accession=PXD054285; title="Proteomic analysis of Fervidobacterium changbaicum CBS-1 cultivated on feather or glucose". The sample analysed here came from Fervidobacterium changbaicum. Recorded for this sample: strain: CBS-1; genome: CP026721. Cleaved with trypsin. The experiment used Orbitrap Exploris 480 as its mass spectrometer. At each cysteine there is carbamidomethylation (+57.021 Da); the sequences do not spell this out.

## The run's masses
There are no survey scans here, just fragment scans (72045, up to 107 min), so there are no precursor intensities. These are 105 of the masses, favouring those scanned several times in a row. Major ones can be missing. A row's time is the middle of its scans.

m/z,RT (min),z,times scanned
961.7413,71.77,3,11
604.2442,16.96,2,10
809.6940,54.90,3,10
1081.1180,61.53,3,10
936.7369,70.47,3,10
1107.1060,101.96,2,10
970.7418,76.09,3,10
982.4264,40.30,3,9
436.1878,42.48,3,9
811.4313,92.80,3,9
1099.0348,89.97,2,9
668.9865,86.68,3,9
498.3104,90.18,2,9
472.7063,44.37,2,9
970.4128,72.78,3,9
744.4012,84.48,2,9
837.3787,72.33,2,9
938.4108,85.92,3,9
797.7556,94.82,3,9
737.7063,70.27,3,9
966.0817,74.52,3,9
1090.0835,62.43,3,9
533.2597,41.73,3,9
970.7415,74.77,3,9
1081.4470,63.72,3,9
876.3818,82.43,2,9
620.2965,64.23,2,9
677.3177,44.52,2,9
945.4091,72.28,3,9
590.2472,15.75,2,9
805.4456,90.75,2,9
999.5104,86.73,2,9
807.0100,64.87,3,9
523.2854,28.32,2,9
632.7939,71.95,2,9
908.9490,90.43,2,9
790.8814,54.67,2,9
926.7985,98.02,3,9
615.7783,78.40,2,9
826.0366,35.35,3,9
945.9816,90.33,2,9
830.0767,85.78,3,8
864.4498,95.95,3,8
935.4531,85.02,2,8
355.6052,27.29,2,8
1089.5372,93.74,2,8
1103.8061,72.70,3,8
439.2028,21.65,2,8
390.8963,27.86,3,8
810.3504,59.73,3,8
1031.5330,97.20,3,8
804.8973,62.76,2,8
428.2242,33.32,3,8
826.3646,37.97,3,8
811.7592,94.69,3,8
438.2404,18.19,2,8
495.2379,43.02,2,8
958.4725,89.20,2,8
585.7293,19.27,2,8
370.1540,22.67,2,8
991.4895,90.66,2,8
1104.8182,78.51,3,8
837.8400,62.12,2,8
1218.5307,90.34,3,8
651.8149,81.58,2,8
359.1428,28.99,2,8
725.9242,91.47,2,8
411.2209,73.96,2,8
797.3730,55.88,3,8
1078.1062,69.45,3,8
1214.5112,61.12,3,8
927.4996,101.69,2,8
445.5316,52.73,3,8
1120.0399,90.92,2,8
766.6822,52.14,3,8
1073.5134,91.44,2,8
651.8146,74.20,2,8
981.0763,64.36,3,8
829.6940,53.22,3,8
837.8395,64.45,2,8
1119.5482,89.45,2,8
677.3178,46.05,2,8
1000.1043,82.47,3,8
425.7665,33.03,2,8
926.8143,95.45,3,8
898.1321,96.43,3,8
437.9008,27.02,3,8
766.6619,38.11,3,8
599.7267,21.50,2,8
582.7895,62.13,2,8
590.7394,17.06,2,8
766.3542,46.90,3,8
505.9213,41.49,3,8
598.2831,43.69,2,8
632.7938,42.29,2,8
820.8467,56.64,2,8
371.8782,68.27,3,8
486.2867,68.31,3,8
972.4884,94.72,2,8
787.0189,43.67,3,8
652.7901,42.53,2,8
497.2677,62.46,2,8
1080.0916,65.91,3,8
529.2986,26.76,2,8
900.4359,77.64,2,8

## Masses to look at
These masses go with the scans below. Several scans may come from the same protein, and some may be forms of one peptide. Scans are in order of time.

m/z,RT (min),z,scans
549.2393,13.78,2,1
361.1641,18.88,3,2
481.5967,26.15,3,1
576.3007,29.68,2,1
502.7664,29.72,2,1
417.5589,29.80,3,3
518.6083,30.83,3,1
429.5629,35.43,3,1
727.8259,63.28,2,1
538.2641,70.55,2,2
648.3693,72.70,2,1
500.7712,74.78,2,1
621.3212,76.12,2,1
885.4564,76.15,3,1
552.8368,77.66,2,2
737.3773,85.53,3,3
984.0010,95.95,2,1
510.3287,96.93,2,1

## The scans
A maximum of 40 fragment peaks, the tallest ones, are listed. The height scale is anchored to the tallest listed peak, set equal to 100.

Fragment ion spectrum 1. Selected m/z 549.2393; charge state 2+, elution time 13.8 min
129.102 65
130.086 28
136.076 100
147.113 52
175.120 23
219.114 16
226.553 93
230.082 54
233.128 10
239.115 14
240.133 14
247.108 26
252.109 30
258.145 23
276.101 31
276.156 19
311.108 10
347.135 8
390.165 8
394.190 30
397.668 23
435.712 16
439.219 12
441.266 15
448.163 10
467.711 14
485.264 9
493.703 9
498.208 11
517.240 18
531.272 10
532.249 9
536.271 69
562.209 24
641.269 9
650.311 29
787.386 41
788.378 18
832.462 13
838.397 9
Peak annotations:
m/z 147.113: y1 +K
m/z 276.156: y2 +E
m/z 439.219: y3 +Y
m/z 536.271: y4 +P
m/z 650.311: y5 +N
m/z 787.386: y6 +H
m/z 394.190: y6(2+)
m/z 467.711: y7(2+) +M[Oxidation]
m/z 311.108: b2 +YM[Oxidation]
m/z 448.163: b3 +H
m/z 562.209: b4 +N
m/z 129.102: y1-18
m/z 130.086: y1-17
m/z 258.145: y2-18
m/z 435.712: y7-64(2+)
m/z 247.108: b2-64
m/z 498.208: b4-64
m/z 517.240: precursor-64(2+)
m/z 252.109: internal-HN
m/z 390.165: internal-PYE
m/z 136.076: immonium Y
Ranking:
- YM[Oxidation]HNPYEK (confidence 99%)
From: M42 family peptidase (CBS1_04255, A0ABX5QRF8)

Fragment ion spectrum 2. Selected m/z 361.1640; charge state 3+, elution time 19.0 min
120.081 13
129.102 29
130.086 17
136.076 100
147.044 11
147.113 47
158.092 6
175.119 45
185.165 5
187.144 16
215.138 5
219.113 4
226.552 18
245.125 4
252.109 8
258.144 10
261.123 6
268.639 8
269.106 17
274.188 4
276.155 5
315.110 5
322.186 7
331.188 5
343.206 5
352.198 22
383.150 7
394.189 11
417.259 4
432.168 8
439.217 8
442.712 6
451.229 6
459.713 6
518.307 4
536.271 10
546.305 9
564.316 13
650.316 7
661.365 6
Relative to scan 1, this peptide measures about 15.99 Da lighter. Shared peaks include scan 1's y1, y2, y3, y4, y5 and y6(2+). Shifted by that mass, divided by the ion's charge: scan 1's b3 to 432.168, y7(2+) to 459.713.
Peak annotations:
m/z 147.113: y1 +K
m/z 276.155: y2 +E
m/z 439.217: y3 +Y
m/z 536.271: y4 +P
m/z 268.639: y4(2+)
m/z 650.316: y5 +N
m/z 394.189: y6(2+) +H
m/z 459.713: y7(2+) +M
m/z 432.168: b3 +YMH
m/z 129.102: y1-18
m/z 130.086: y1-17
m/z 258.144: y2-18
m/z 252.109: internal-HN
m/z 261.123: internal-PY
m/z 269.106: internal-MH
m/z 383.150: internal-MHN
m/z 136.076: immonium Y
Ranking:
- YMHNPYEK (confidence 99%)
From: M42 family peptidase (CBS1_04255, A0ABX5QRF8)

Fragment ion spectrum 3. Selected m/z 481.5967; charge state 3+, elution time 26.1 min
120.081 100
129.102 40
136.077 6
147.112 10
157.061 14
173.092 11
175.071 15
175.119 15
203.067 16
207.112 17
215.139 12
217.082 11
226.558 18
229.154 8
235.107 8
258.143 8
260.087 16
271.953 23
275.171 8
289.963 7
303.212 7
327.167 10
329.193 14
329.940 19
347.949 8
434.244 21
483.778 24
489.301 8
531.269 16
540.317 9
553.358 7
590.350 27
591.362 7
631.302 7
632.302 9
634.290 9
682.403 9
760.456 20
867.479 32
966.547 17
Peak annotations:
m/z 175.119: y1 +R
m/z 303.212: y2 +K
m/z 553.358: y4 +HI
m/z 682.403: y5 +E
m/z 867.479: y7 +GQ
m/z 434.244: y7(2+)
m/z 966.547: y8 +V
m/z 483.778: y8(2+)
m/z 540.317: y9(2+) +I
m/z 235.107: b2 +FS
m/z 207.112: a2
m/z 217.082: internal-SE
m/z 120.081: immonium F
Ranking:
- FSEIVGQEHIKR (confidence 99%)
From: DNA polymerase III subunit gamma/tau (dnaX, A0ABX5QRD0)

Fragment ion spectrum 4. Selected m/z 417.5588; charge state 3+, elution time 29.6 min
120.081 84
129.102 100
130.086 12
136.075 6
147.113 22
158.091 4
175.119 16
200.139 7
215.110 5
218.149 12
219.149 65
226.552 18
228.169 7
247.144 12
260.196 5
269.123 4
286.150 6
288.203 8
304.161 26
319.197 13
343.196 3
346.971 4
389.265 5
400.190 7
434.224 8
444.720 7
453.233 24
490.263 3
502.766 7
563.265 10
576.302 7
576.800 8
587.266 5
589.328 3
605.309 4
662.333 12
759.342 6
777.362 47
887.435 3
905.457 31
Peak annotations:
m/z 147.113: y1 +K
m/z 218.149: y2 +A
m/z 319.197: y3 +T
m/z 434.224: y4 +D
m/z 563.265: y5 +E
m/z 662.333: y6 +V
m/z 777.362: y7 +D
m/z 905.457: y8 +K
m/z 453.233: y8(2+)
m/z 502.766: y9(2+) +V
m/z 576.302: y10(2+) +F
m/z 247.144: b2 +VF
m/z 589.328: b5 +VKD
m/z 129.102: y1-18
m/z 130.086: y1-17
m/z 200.139: y2-18
m/z 444.720: y8-17(2+)
m/z 219.149: a2
m/z 228.169: internal-VK
m/z 343.196: internal-VKD
m/z 490.263: internal-FVKD
m/z 120.081: immonium F
m/z 576.800: y10(2+) iso1
Ranking:
- VFVKDVEDTAK (confidence 99%)
From: M42 family peptidase (CBS1_04255, A0ABX5QRF8)

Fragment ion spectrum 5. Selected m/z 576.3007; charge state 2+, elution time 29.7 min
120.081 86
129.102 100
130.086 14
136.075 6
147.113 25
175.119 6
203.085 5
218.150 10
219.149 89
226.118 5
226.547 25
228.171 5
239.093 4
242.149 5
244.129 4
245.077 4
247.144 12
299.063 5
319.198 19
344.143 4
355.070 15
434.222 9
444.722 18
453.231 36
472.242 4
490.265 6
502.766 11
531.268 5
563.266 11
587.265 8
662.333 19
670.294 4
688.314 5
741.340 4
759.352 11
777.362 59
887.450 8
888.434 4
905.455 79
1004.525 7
Relative to scan 4, the neutral mass is about 99.07 Da lighter. Recurring here: scan 4's y3, y4, y5, y6, y7, y8, y8(2+) and y9(2+). Shifted by that mass: scan 4's b5 to 490.265 (b4 here).
Peak annotations:
m/z 147.113: y1 +K
m/z 218.150: y2 +A
m/z 319.198: y3 +T
m/z 434.222: y4 +D
m/z 563.266: y5 +E
m/z 662.333: y6 +V
m/z 777.362: y7 +D
m/z 905.455: y8 +K
m/z 453.231: y8(2+)
m/z 1004.525: y9 +V
m/z 502.766: y9(2+)
m/z 247.144: b2 +FV
m/z 490.265: b4 +KD
m/z 129.102: y1-18
m/z 130.086: y1-17
m/z 759.352: y7-18
m/z 887.450: y8-18
m/z 888.434: y8-17
m/z 444.722: y8-17(2+)
m/z 219.149: a2
m/z 228.171: internal-VK
m/z 244.129: internal-KD
m/z 245.077: internal-ED
m/z 344.143: internal-DVE
m/z 472.242: internal-KDVE
m/z 120.081: immonium F
Ranking:
- FVKDVEDTAK (confidence 99%)
From: M42 family peptidase (CBS1_04255, A0ABX5QRF8)

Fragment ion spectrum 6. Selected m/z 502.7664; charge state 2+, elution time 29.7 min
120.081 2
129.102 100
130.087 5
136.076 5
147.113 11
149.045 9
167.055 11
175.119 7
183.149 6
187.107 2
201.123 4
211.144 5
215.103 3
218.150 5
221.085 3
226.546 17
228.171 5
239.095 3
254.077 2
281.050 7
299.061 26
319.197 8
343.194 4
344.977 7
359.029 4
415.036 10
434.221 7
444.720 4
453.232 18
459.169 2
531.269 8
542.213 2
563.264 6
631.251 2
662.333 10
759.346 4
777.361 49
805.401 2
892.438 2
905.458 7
Against scan 5, this peptide measures about 147.07 Da lighter. Recurring here: scan 5's y2, y3, y4, y5, y6, y7, y8 and y8(2+). Moved by the same mass: that scan's b4 to 343.194 (b3 here).
Peak annotations:
m/z 147.113: y1 +K
m/z 218.150: y2 +A
m/z 319.197: y3 +T
m/z 434.221: y4 +D
m/z 563.264: y5 +E
m/z 662.333: y6 +V
m/z 777.361: y7 +D
m/z 905.458: y8 +K
m/z 453.232: y8(2+)
m/z 228.171: b2 +VK
m/z 343.194: b3 +D
m/z 129.102: y1-18
m/z 130.087: y1-17
m/z 201.123: y2-17
m/z 759.346: y7-18
m/z 444.720: y8-17(2+)
m/z 211.144: b2-17
m/z 459.169: internal-DVED
Ranking:
- VKDVEDTAK (confidence 99%)
From: M42 family peptidase (CBS1_04255, A0ABX5QRF8)

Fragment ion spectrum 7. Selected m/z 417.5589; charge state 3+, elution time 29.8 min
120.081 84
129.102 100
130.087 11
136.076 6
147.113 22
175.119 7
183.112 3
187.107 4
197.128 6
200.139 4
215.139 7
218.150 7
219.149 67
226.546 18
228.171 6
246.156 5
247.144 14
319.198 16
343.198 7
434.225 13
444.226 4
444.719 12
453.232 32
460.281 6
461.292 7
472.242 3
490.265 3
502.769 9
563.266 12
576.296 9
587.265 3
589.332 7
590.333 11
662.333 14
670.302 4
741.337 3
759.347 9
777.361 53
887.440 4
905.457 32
Same precursor as scan 4 and at about the same time. The peaks in common include scan 4's y4, y5, y6, y7, y8, y8(2+), y9(2+) and y10(2+).
Peak annotations:
m/z 147.113: y1 +K
m/z 218.150: y2 +A
m/z 319.198: y3 +T
m/z 434.225: y4 +D
m/z 563.266: y5 +E
m/z 662.333: y6 +V
m/z 777.361: y7 +D
m/z 905.457: y8 +K
m/z 453.232: y8(2+)
m/z 502.769: y9(2+) +V
m/z 576.296: y10(2+) +F
m/z 247.144: b2 +VF
m/z 589.332: b5 +VKD
m/z 129.102: y1-18
m/z 130.087: y1-17
m/z 200.139: y2-18
m/z 759.347: y7-18
m/z 887.440: y8-18
m/z 444.226: y8-18(2+)
m/z 444.719: y8-17(2+)
m/z 219.149: a2
m/z 228.171: internal-VK
m/z 343.198: internal-VKD
m/z 472.242: internal-KDVE
m/z 490.265: internal-FVKD
m/z 120.081: immonium F
Ranking:
- VFVKDVEDTAK (confidence 99%)
From: M42 family peptidase (CBS1_04255, A0ABX5QRF8)

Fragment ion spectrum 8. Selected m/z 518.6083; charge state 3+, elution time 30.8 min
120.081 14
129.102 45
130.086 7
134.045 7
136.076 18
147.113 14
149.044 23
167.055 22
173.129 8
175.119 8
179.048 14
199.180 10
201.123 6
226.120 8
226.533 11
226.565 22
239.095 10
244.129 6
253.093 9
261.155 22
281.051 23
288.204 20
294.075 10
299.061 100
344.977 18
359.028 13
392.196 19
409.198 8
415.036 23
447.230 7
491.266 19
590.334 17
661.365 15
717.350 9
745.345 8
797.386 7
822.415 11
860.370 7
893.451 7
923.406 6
Peak annotations:
m/z 147.113: y1 +K
m/z 261.155: y2 +N
m/z 392.196: y3 +M
m/z 491.266: y4 +V
m/z 590.334: y5 +V
m/z 661.365: y6 +A
m/z 822.415: b7
m/z 893.451: b8 +A
m/z 447.230: b8(2+)
m/z 129.102: y1-18
m/z 130.086: y1-17
m/z 244.129: y2-17
m/z 199.180: a2
Ranking:
- LLEHSQNAAVVMNK (confidence 99%)
From: MFS transporter (CBS1_09260, A0AAE5XCX0)

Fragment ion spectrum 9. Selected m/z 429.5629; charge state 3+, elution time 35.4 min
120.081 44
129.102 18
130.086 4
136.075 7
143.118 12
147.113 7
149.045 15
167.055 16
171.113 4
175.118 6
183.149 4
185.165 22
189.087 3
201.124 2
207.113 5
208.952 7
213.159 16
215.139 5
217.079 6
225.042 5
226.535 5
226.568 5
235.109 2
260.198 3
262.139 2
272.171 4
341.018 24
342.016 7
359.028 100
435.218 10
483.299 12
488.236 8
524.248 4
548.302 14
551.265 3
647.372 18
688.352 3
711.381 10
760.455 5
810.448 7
Compared with scan 3, this peptide measures about 156.10 Da lighter. Shared peaks include scan 3's b2. Moved by the same mass: that scan's y2 to 147.113 (y1 here), y7 to 711.381 (y6 here), y8 to 810.448 (y7 here).
Peak annotations:
m/z 147.113: y1 +K
m/z 260.198: y2 +I
m/z 711.381: y6
m/z 810.448: y7 +V
m/z 235.109: b2 +FS
m/z 129.102: y1-18
m/z 130.086: y1-17
m/z 207.113: a2
m/z 120.081: immonium F
Ranking:
- FSEIVGQEHIK (confidence 99%)
From: DNA polymerase III subunit gamma/tau (dnaX, A0ABX5QRD0)

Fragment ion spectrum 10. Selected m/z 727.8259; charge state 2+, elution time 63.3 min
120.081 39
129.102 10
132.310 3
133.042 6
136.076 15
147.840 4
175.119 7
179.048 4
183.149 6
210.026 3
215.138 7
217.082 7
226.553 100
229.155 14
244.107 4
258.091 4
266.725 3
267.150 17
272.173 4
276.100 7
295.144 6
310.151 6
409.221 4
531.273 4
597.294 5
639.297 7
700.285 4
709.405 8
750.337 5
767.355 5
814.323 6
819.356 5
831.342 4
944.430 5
Peak annotations: no ion series assigned
Ranking: no peptide assigned

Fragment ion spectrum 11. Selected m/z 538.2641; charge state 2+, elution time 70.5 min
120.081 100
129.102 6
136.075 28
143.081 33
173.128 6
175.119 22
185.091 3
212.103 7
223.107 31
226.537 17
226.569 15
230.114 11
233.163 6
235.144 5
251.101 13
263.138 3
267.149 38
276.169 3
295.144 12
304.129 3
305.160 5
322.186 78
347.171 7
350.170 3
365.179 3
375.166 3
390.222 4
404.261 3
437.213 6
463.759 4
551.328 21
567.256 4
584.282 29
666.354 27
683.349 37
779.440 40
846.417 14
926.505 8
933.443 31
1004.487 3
Peak annotations:
m/z 175.119: y1 +R
m/z 322.186: y2 +F
m/z 437.213: y3 +D
m/z 584.282: y4 +F
m/z 683.349: y5 +V
m/z 846.417: y6 +Y
m/z 933.443: y7 +S
m/z 1004.487: y8 +A
m/z 143.081: b2 +AA
m/z 230.114: b3 +S
m/z 305.160: y2-17
m/z 567.256: y4-17
m/z 212.103: b3-18
m/z 375.166: b4-18
m/z 223.107: internal-SY-28
m/z 235.144: internal-YV-28
m/z 251.101: internal-SY
m/z 263.138: internal-YV
m/z 350.170: internal-SYV
m/z 120.081: immonium F
m/z 136.075: immonium Y
Ranking:
- AASYVFDFR (confidence 99%)
From: Na+/H+ antiporter subunit D (CBS1_07705, A0ABX5QSZ0)

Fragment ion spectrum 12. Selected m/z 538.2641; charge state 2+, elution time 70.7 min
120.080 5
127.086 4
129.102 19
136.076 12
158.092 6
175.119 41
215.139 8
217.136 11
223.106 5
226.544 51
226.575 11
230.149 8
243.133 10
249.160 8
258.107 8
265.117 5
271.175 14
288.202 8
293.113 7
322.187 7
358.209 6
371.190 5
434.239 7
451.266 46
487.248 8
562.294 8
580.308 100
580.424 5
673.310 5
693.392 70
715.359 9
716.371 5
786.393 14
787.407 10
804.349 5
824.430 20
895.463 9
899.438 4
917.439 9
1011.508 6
Peak annotations:
m/z 175.119: y1 +R
m/z 322.187: y2 +F
m/z 158.092: y1-17
m/z 120.080: immonium F
m/z 136.076: immonium Y
Ranking:
- AASYVFDFR (confidence 90%)
From: Na+/H+ antiporter subunit D (CBS1_07705, A0ABX5QSZ0)
Likely co-fragmented peptide: TKQEIDAMIEYIR (3+), giving b2 230.149, y2 288.202, b3 358.209, y3 451.266, b4 487.248, y4 580.308, y5 693.392, b6 715.359, y6 824.430, b8 917.439

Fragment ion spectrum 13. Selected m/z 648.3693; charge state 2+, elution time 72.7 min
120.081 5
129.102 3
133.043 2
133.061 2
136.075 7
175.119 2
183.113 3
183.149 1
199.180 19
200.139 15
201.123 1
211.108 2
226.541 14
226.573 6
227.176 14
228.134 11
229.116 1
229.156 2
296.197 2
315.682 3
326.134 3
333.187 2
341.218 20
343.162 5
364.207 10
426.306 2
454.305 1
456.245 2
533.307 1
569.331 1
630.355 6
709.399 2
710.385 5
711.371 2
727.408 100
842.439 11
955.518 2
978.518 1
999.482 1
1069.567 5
Peak annotations:
m/z 175.119: y1 +R
m/z 333.187: y3 +TG
m/z 533.307: y5 +SI
m/z 630.355: y6 +P
m/z 315.682: y6(2+)
m/z 727.408: y7 +P
m/z 364.207: y7(2+)
m/z 842.439: y8 +D
m/z 955.518: y9 +I
m/z 1069.567: y10 +N
m/z 227.176: b2 +LL
m/z 341.218: b3 +N
m/z 454.305: b4 +I
m/z 569.331: b5 +D
m/z 709.399: y7-18
m/z 710.385: y7-17
m/z 199.180: a2
m/z 426.306: a4
m/z 183.113: internal-SI-18
m/z 200.139: internal-LN-28
m/z 201.123: internal-SI
m/z 228.134: internal-LN
m/z 229.116: internal-ID
m/z 343.162: internal-NID
m/z 456.245: internal-LNID
Ranking:
- LLNIDPPSITGR (confidence 99%)
From: MFS transporter (CBS1_09260, A0AAE5XCX0)

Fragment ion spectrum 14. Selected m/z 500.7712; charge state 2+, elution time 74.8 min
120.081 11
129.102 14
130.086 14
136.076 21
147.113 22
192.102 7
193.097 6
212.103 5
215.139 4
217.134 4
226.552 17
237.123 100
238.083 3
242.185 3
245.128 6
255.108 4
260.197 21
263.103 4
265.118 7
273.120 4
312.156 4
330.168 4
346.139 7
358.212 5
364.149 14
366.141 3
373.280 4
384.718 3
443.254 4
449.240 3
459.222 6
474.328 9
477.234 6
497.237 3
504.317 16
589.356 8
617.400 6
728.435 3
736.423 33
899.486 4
Peak annotations:
m/z 147.113: y1 +K
m/z 260.197: y2 +L
m/z 373.280: y3 +L
m/z 474.328: y4 +T
m/z 589.356: y5 +D
m/z 736.423: y6 +F
m/z 899.486: y7 +Y
m/z 265.118: b2 +TY
m/z 129.102: y1-18
m/z 130.086: y1-17
m/z 242.185: y2-18
m/z 237.123: a2
m/z 215.139: internal-TL
m/z 263.103: internal-FD
m/z 312.156: internal-DTL-18
m/z 330.168: internal-DTL
m/z 346.139: internal-FDT-18
m/z 364.149: internal-FDT
m/z 477.234: internal-FDTL
m/z 120.081: immonium F
m/z 136.076: immonium Y
Ranking:
- TYFDTLLK (confidence 99%)
From: Na+/H+ antiporter subunit D (CBS1_07705, A0ABX5QSZ0)

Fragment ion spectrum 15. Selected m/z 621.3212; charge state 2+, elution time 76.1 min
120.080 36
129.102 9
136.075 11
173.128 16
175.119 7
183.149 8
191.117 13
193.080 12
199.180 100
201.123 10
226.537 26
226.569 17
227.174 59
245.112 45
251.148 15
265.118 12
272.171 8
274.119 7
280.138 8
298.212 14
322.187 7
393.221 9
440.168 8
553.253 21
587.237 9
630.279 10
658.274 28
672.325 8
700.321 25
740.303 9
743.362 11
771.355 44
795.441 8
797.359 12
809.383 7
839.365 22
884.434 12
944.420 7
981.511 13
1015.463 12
Peak annotations:
m/z 245.112: y2 +PE
m/z 797.359: y7
m/z 944.420: y8 +F
m/z 1015.463: y9 +A
m/z 227.174: b2 +LL
m/z 298.212: b3 +A
m/z 884.434: b8
m/z 199.180: a2
m/z 251.148: internal-HL
m/z 280.138: internal-AAH
m/z 322.187: internal-AHL
m/z 393.221: internal-AAHL
m/z 440.168: internal-CAAH
m/z 120.080: immonium F
Ranking:
- LLAFCAAHLPE (confidence 99%)
From: M42 family peptidase (CBS1_04255, A0ABX5QRF8)

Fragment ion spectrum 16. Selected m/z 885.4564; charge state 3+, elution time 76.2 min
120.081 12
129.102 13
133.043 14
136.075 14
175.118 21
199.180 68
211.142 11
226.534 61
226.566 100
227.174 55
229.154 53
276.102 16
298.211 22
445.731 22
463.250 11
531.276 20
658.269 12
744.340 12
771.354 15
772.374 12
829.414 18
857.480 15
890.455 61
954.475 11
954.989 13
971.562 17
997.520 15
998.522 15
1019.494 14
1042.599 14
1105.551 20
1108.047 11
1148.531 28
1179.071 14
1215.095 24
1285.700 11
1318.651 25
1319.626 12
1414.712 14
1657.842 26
Against scan 15, this peptide measures about 1412.72 Da heavier. Shared peaks include scan 15's b2 and b3. Shifted by that mass: scan 15's y2 to 1657.842 (y16 here).
Peak annotations:
m/z 463.250: y5
m/z 890.455: y9
m/z 445.731: y9(2+)
m/z 1019.494: y10 +E
m/z 1148.531: y11 +E
m/z 1318.651: y13 +GI
m/z 1657.842: y16 +PEI
m/z 829.414: y16(2+)
m/z 954.475: y18(2+) +HL
m/z 1105.551: y21(2+) +CAA
m/z 1179.071: y22(2+) +F
m/z 227.174: b2 +LL
m/z 298.211: b3 +A
m/z 997.520: b9
m/z 129.102: y1-18
m/z 1414.712: y14-17
m/z 772.374: y15-17(2+)
m/z 199.180: a2
m/z 211.142: internal-LP
m/z 120.081: immonium F
m/z 133.043: immonium C(cam)
m/z 998.522: b9 iso1
Ranking:
- LLAFCAAHLPEIGIEEPSKDSASAK (confidence 90%)
From: M42 family peptidase (CBS1_04255, A0ABX5QRF8)

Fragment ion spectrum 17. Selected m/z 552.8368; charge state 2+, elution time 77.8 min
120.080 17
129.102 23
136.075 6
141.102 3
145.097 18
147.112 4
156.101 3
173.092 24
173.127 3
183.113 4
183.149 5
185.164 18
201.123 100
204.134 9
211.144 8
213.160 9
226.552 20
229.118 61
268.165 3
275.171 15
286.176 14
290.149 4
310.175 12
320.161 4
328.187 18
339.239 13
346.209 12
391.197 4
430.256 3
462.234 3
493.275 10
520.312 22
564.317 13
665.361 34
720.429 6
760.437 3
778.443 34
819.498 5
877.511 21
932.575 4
Peak annotations:
m/z 310.175: y2 +KY
m/z 520.312: y4 +PL
m/z 720.429: y6 +SI
m/z 819.498: y7 +V
m/z 932.575: y8 +L
m/z 173.092: b2 +TA
m/z 286.176: b3 +L
m/z 268.165: b3-18
m/z 145.097: a2
m/z 136.075: immonium Y
Ranking:
- TALVSIPLKY (confidence 99%)
From: M42 family peptidase (CBS1_04255, A0ABX5QRF8)

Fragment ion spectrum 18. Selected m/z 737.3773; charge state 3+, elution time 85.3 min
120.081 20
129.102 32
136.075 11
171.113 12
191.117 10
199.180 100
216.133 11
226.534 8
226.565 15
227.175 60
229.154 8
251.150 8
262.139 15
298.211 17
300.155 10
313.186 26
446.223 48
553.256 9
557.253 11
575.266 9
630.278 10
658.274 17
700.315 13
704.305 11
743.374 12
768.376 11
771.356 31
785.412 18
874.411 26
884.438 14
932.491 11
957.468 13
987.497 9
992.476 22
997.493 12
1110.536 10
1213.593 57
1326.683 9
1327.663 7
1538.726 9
Compared with scan 16, this peptide measures about 444.24 Da lighter. Recurring here: that scan's b2 and b3. Shifted by that mass: scan 16's y9 to 446.223 (y4 here), y10 to 575.266 (y5 here), y11 to 704.305 (y6 here), y13 to 874.411 (y8 here), y16 to 1213.593 (y11 here).
Peak annotations:
m/z 262.139: y2 +KD
m/z 446.223: y4 +PS
m/z 575.266: y5 +E
m/z 704.305: y6 +E
m/z 874.411: y8 +GI
m/z 987.497: y9 +I
m/z 1213.593: y11 +PE
m/z 1326.683: y12 +L
m/z 992.476: y18(2+)
m/z 227.175: b2 +LL
m/z 298.211: b3 +A
m/z 884.438: b8
m/z 557.253: y5-18
m/z 199.180: a2
m/z 171.113: internal-IG
m/z 216.133: internal-SK
m/z 251.150: internal-HL
m/z 300.155: internal-EIG
m/z 313.186: internal-PSK
m/z 120.081: immonium F
Ranking:
- LLAFCAAHLPEIGIEEPSKD (confidence 99%)
From: M42 family peptidase (CBS1_04255, A0ABX5QRF8)

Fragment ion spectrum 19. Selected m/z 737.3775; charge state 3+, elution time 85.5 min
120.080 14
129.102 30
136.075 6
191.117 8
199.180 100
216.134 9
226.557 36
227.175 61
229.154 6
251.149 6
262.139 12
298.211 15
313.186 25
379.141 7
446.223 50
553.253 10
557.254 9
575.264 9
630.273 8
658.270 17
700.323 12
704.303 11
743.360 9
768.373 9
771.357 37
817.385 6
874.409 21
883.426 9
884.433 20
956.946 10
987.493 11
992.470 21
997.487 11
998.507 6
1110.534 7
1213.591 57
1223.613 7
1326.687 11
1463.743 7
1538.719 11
The same precursor as scan 18 and at about the same time. Recurring here: that scan's y4, y5, y6, y8, y9, y11, y12 and y18(2+).
Peak annotations:
m/z 262.139: y2 +KD
m/z 446.223: y4 +PS
m/z 575.264: y5 +E
m/z 704.303: y6 +E
m/z 817.385: y7 +I
m/z 874.409: y8 +G
m/z 987.493: y9 +I
m/z 1213.591: y11 +PE
m/z 1326.687: y12 +L
m/z 1463.743: y13 +H
m/z 883.426: y16(2+) +CAA
m/z 956.946: y17(2+) +F
m/z 992.470: y18(2+) +A
m/z 227.175: b2 +LL
m/z 298.211: b3 +A
m/z 884.433: b8
m/z 1223.613: b11 +LPE
m/z 557.254: y5-18
m/z 199.180: a2
m/z 216.134: internal-SK
m/z 251.149: internal-HL
m/z 313.186: internal-PSK
m/z 379.141: internal-AFC
m/z 120.080: immonium F
Ranking:
- LLAFCAAHLPEIGIEEPSKD (confidence 99%)
From: M42 family peptidase (CBS1_04255, A0ABX5QRF8)

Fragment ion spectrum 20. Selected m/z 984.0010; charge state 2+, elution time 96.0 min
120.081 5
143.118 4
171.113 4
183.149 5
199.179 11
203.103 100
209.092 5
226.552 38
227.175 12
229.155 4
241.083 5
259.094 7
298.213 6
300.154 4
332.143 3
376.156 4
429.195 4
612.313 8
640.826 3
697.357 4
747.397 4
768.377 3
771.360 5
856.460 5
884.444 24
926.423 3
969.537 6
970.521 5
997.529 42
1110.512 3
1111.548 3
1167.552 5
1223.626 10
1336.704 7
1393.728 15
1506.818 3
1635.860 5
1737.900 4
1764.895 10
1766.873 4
Compared with scan 18, the neutral mass is about 243.12 Da lighter. Recurring here: that scan's b2, b3 and b8. Shifted by that mass: that scan's y4 to 203.103 (y2 here), y5 to 332.143 (y3 here).
Peak annotations:
m/z 203.103: y2 +PS
m/z 332.143: y3 +E
m/z 227.175: b2 +LL
m/z 298.213: b3 +A
m/z 884.444: b8
m/z 997.529: b9 +L
m/z 1223.626: b11 +PE
m/z 612.313: b11(2+)
m/z 1336.704: b12 +I
m/z 1393.728: b13 +G
m/z 1506.818: b14 +I
m/z 1635.860: b15 +E
m/z 1764.895: b16 +E
m/z 199.179: a2
m/z 969.537: a9
m/z 143.118: internal-IG-28
m/z 171.113: internal-IG
m/z 241.083: internal-EE-18
m/z 259.094: internal-EE
m/z 300.154: internal-EIG
m/z 429.195: internal-GIEE
m/z 120.081: immonium F
Ranking:
- LLAFCAAHLPEIGIEEPS (confidence 99%)
From: M42 family peptidase (CBS1_04255, A0ABX5QRF8)

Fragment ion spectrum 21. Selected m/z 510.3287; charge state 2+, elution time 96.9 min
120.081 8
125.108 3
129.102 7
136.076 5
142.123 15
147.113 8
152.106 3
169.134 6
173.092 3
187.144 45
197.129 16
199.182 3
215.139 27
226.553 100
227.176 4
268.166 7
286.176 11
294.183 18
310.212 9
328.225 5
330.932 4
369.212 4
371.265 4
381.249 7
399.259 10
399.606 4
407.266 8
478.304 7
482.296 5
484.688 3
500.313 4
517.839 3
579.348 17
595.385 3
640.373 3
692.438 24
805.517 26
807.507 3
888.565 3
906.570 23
Peak annotations:
m/z 147.113: y1 +K
m/z 294.183: y2 +F
m/z 407.266: y3 +L
m/z 478.304: y4 +A
m/z 579.348: y5 +T
m/z 692.438: y6 +L
m/z 805.517: y7 +L
m/z 906.570: y8 +T
m/z 215.139: b2 +IT
m/z 328.225: b3 +L
m/z 129.102: y1-18
m/z 888.565: y8-18
m/z 197.129: b2-18
m/z 310.212: b3-18
m/z 595.385: b6-18
m/z 187.144: a2
m/z 173.092: internal-TA
m/z 199.182: internal-LL-28
m/z 227.176: internal-LL
m/z 268.166: internal-LTA-18
m/z 286.176: internal-LTA
m/z 399.259: internal-LLTA
m/z 120.081: immonium F
Ranking:
- ITLLTALFK (confidence 99%)
From: Na+/H+ antiporter subunit D (CBS1_07705, A0ABX5QSZ0)

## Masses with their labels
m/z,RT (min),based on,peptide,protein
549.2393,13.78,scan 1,YM[Oxidation]HNPYEK,M42 family peptidase (A0ABX5QRF8)
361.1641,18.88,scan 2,YMHNPYEK,M42 family peptidase (A0ABX5QRF8)
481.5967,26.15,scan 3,FSEIVGQEHIKR,dnaX
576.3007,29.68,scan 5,FVKDVEDTAK,M42 family peptidase (A0ABX5QRF8)
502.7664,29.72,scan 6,VKDVEDTAK,M42 family peptidase (A0ABX5QRF8)
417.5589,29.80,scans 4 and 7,VFVKDVEDTAK,M42 family peptidase (A0ABX5QRF8)
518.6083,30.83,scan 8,LLEHSQNAAVVMNK,MFS transporter (A0AAE5XCX0)
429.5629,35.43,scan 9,FSEIVGQEHIK,dnaX
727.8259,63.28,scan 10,unknown,-
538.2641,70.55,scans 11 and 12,AASYVFDFR,Na+/H+ antiporter subunit D (A0ABX5QSZ0)
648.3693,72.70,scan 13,LLNIDPPSITGR,MFS transporter (A0AAE5XCX0)
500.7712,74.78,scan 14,TYFDTLLK,Na+/H+ antiporter subunit D (A0ABX5QSZ0)
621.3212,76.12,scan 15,LLAFCAAHLPE,M42 family peptidase (A0ABX5QRF8)
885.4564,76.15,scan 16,LLAFCAAHLPEIGIEEPSKDSASAK,M42 family peptidase (A0ABX5QRF8)
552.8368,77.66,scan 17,TALVSIPLKY,M42 family peptidase (A0ABX5QRF8)
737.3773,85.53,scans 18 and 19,LLAFCAAHLPEIGIEEPSKD,M42 family peptidase (A0ABX5QRF8)
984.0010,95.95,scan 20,LLAFCAAHLPEIGIEEPS,M42 family peptidase (A0ABX5QRF8)
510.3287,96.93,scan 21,ITLLTALFK,Na+/H+ antiporter subunit D (A0ABX5QSZ0)

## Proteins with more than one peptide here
- Scans 1, 2, 4, 5, 6, 7, 15, 16, 17, 18, 19 and 20: 9 peptides of M42 family peptidase (CBS1_04255, A0ABX5QRF8). These scans cover residues 304-356 of its 359 residues.
- Scans 3 and 9: 2 peptides of DNA polymerase III subunit gamma/tau (dnaX, A0ABX5QRD0). These scans cover residues 13-24 of its 528 residues.
- Scans 8 and 13: 2 peptides of MFS transporter (CBS1_09260, A0AAE5XCX0). These scans cover residues 126-137 and 198-211 of its 398 residues.
- Scans 11, 12, 14 and 21: 3 peptides of Na+/H+ antiporter subunit D (CBS1_07705, A0ABX5QSZ0). These scans cover residues 357-365 and 440-456 of its 459 residues.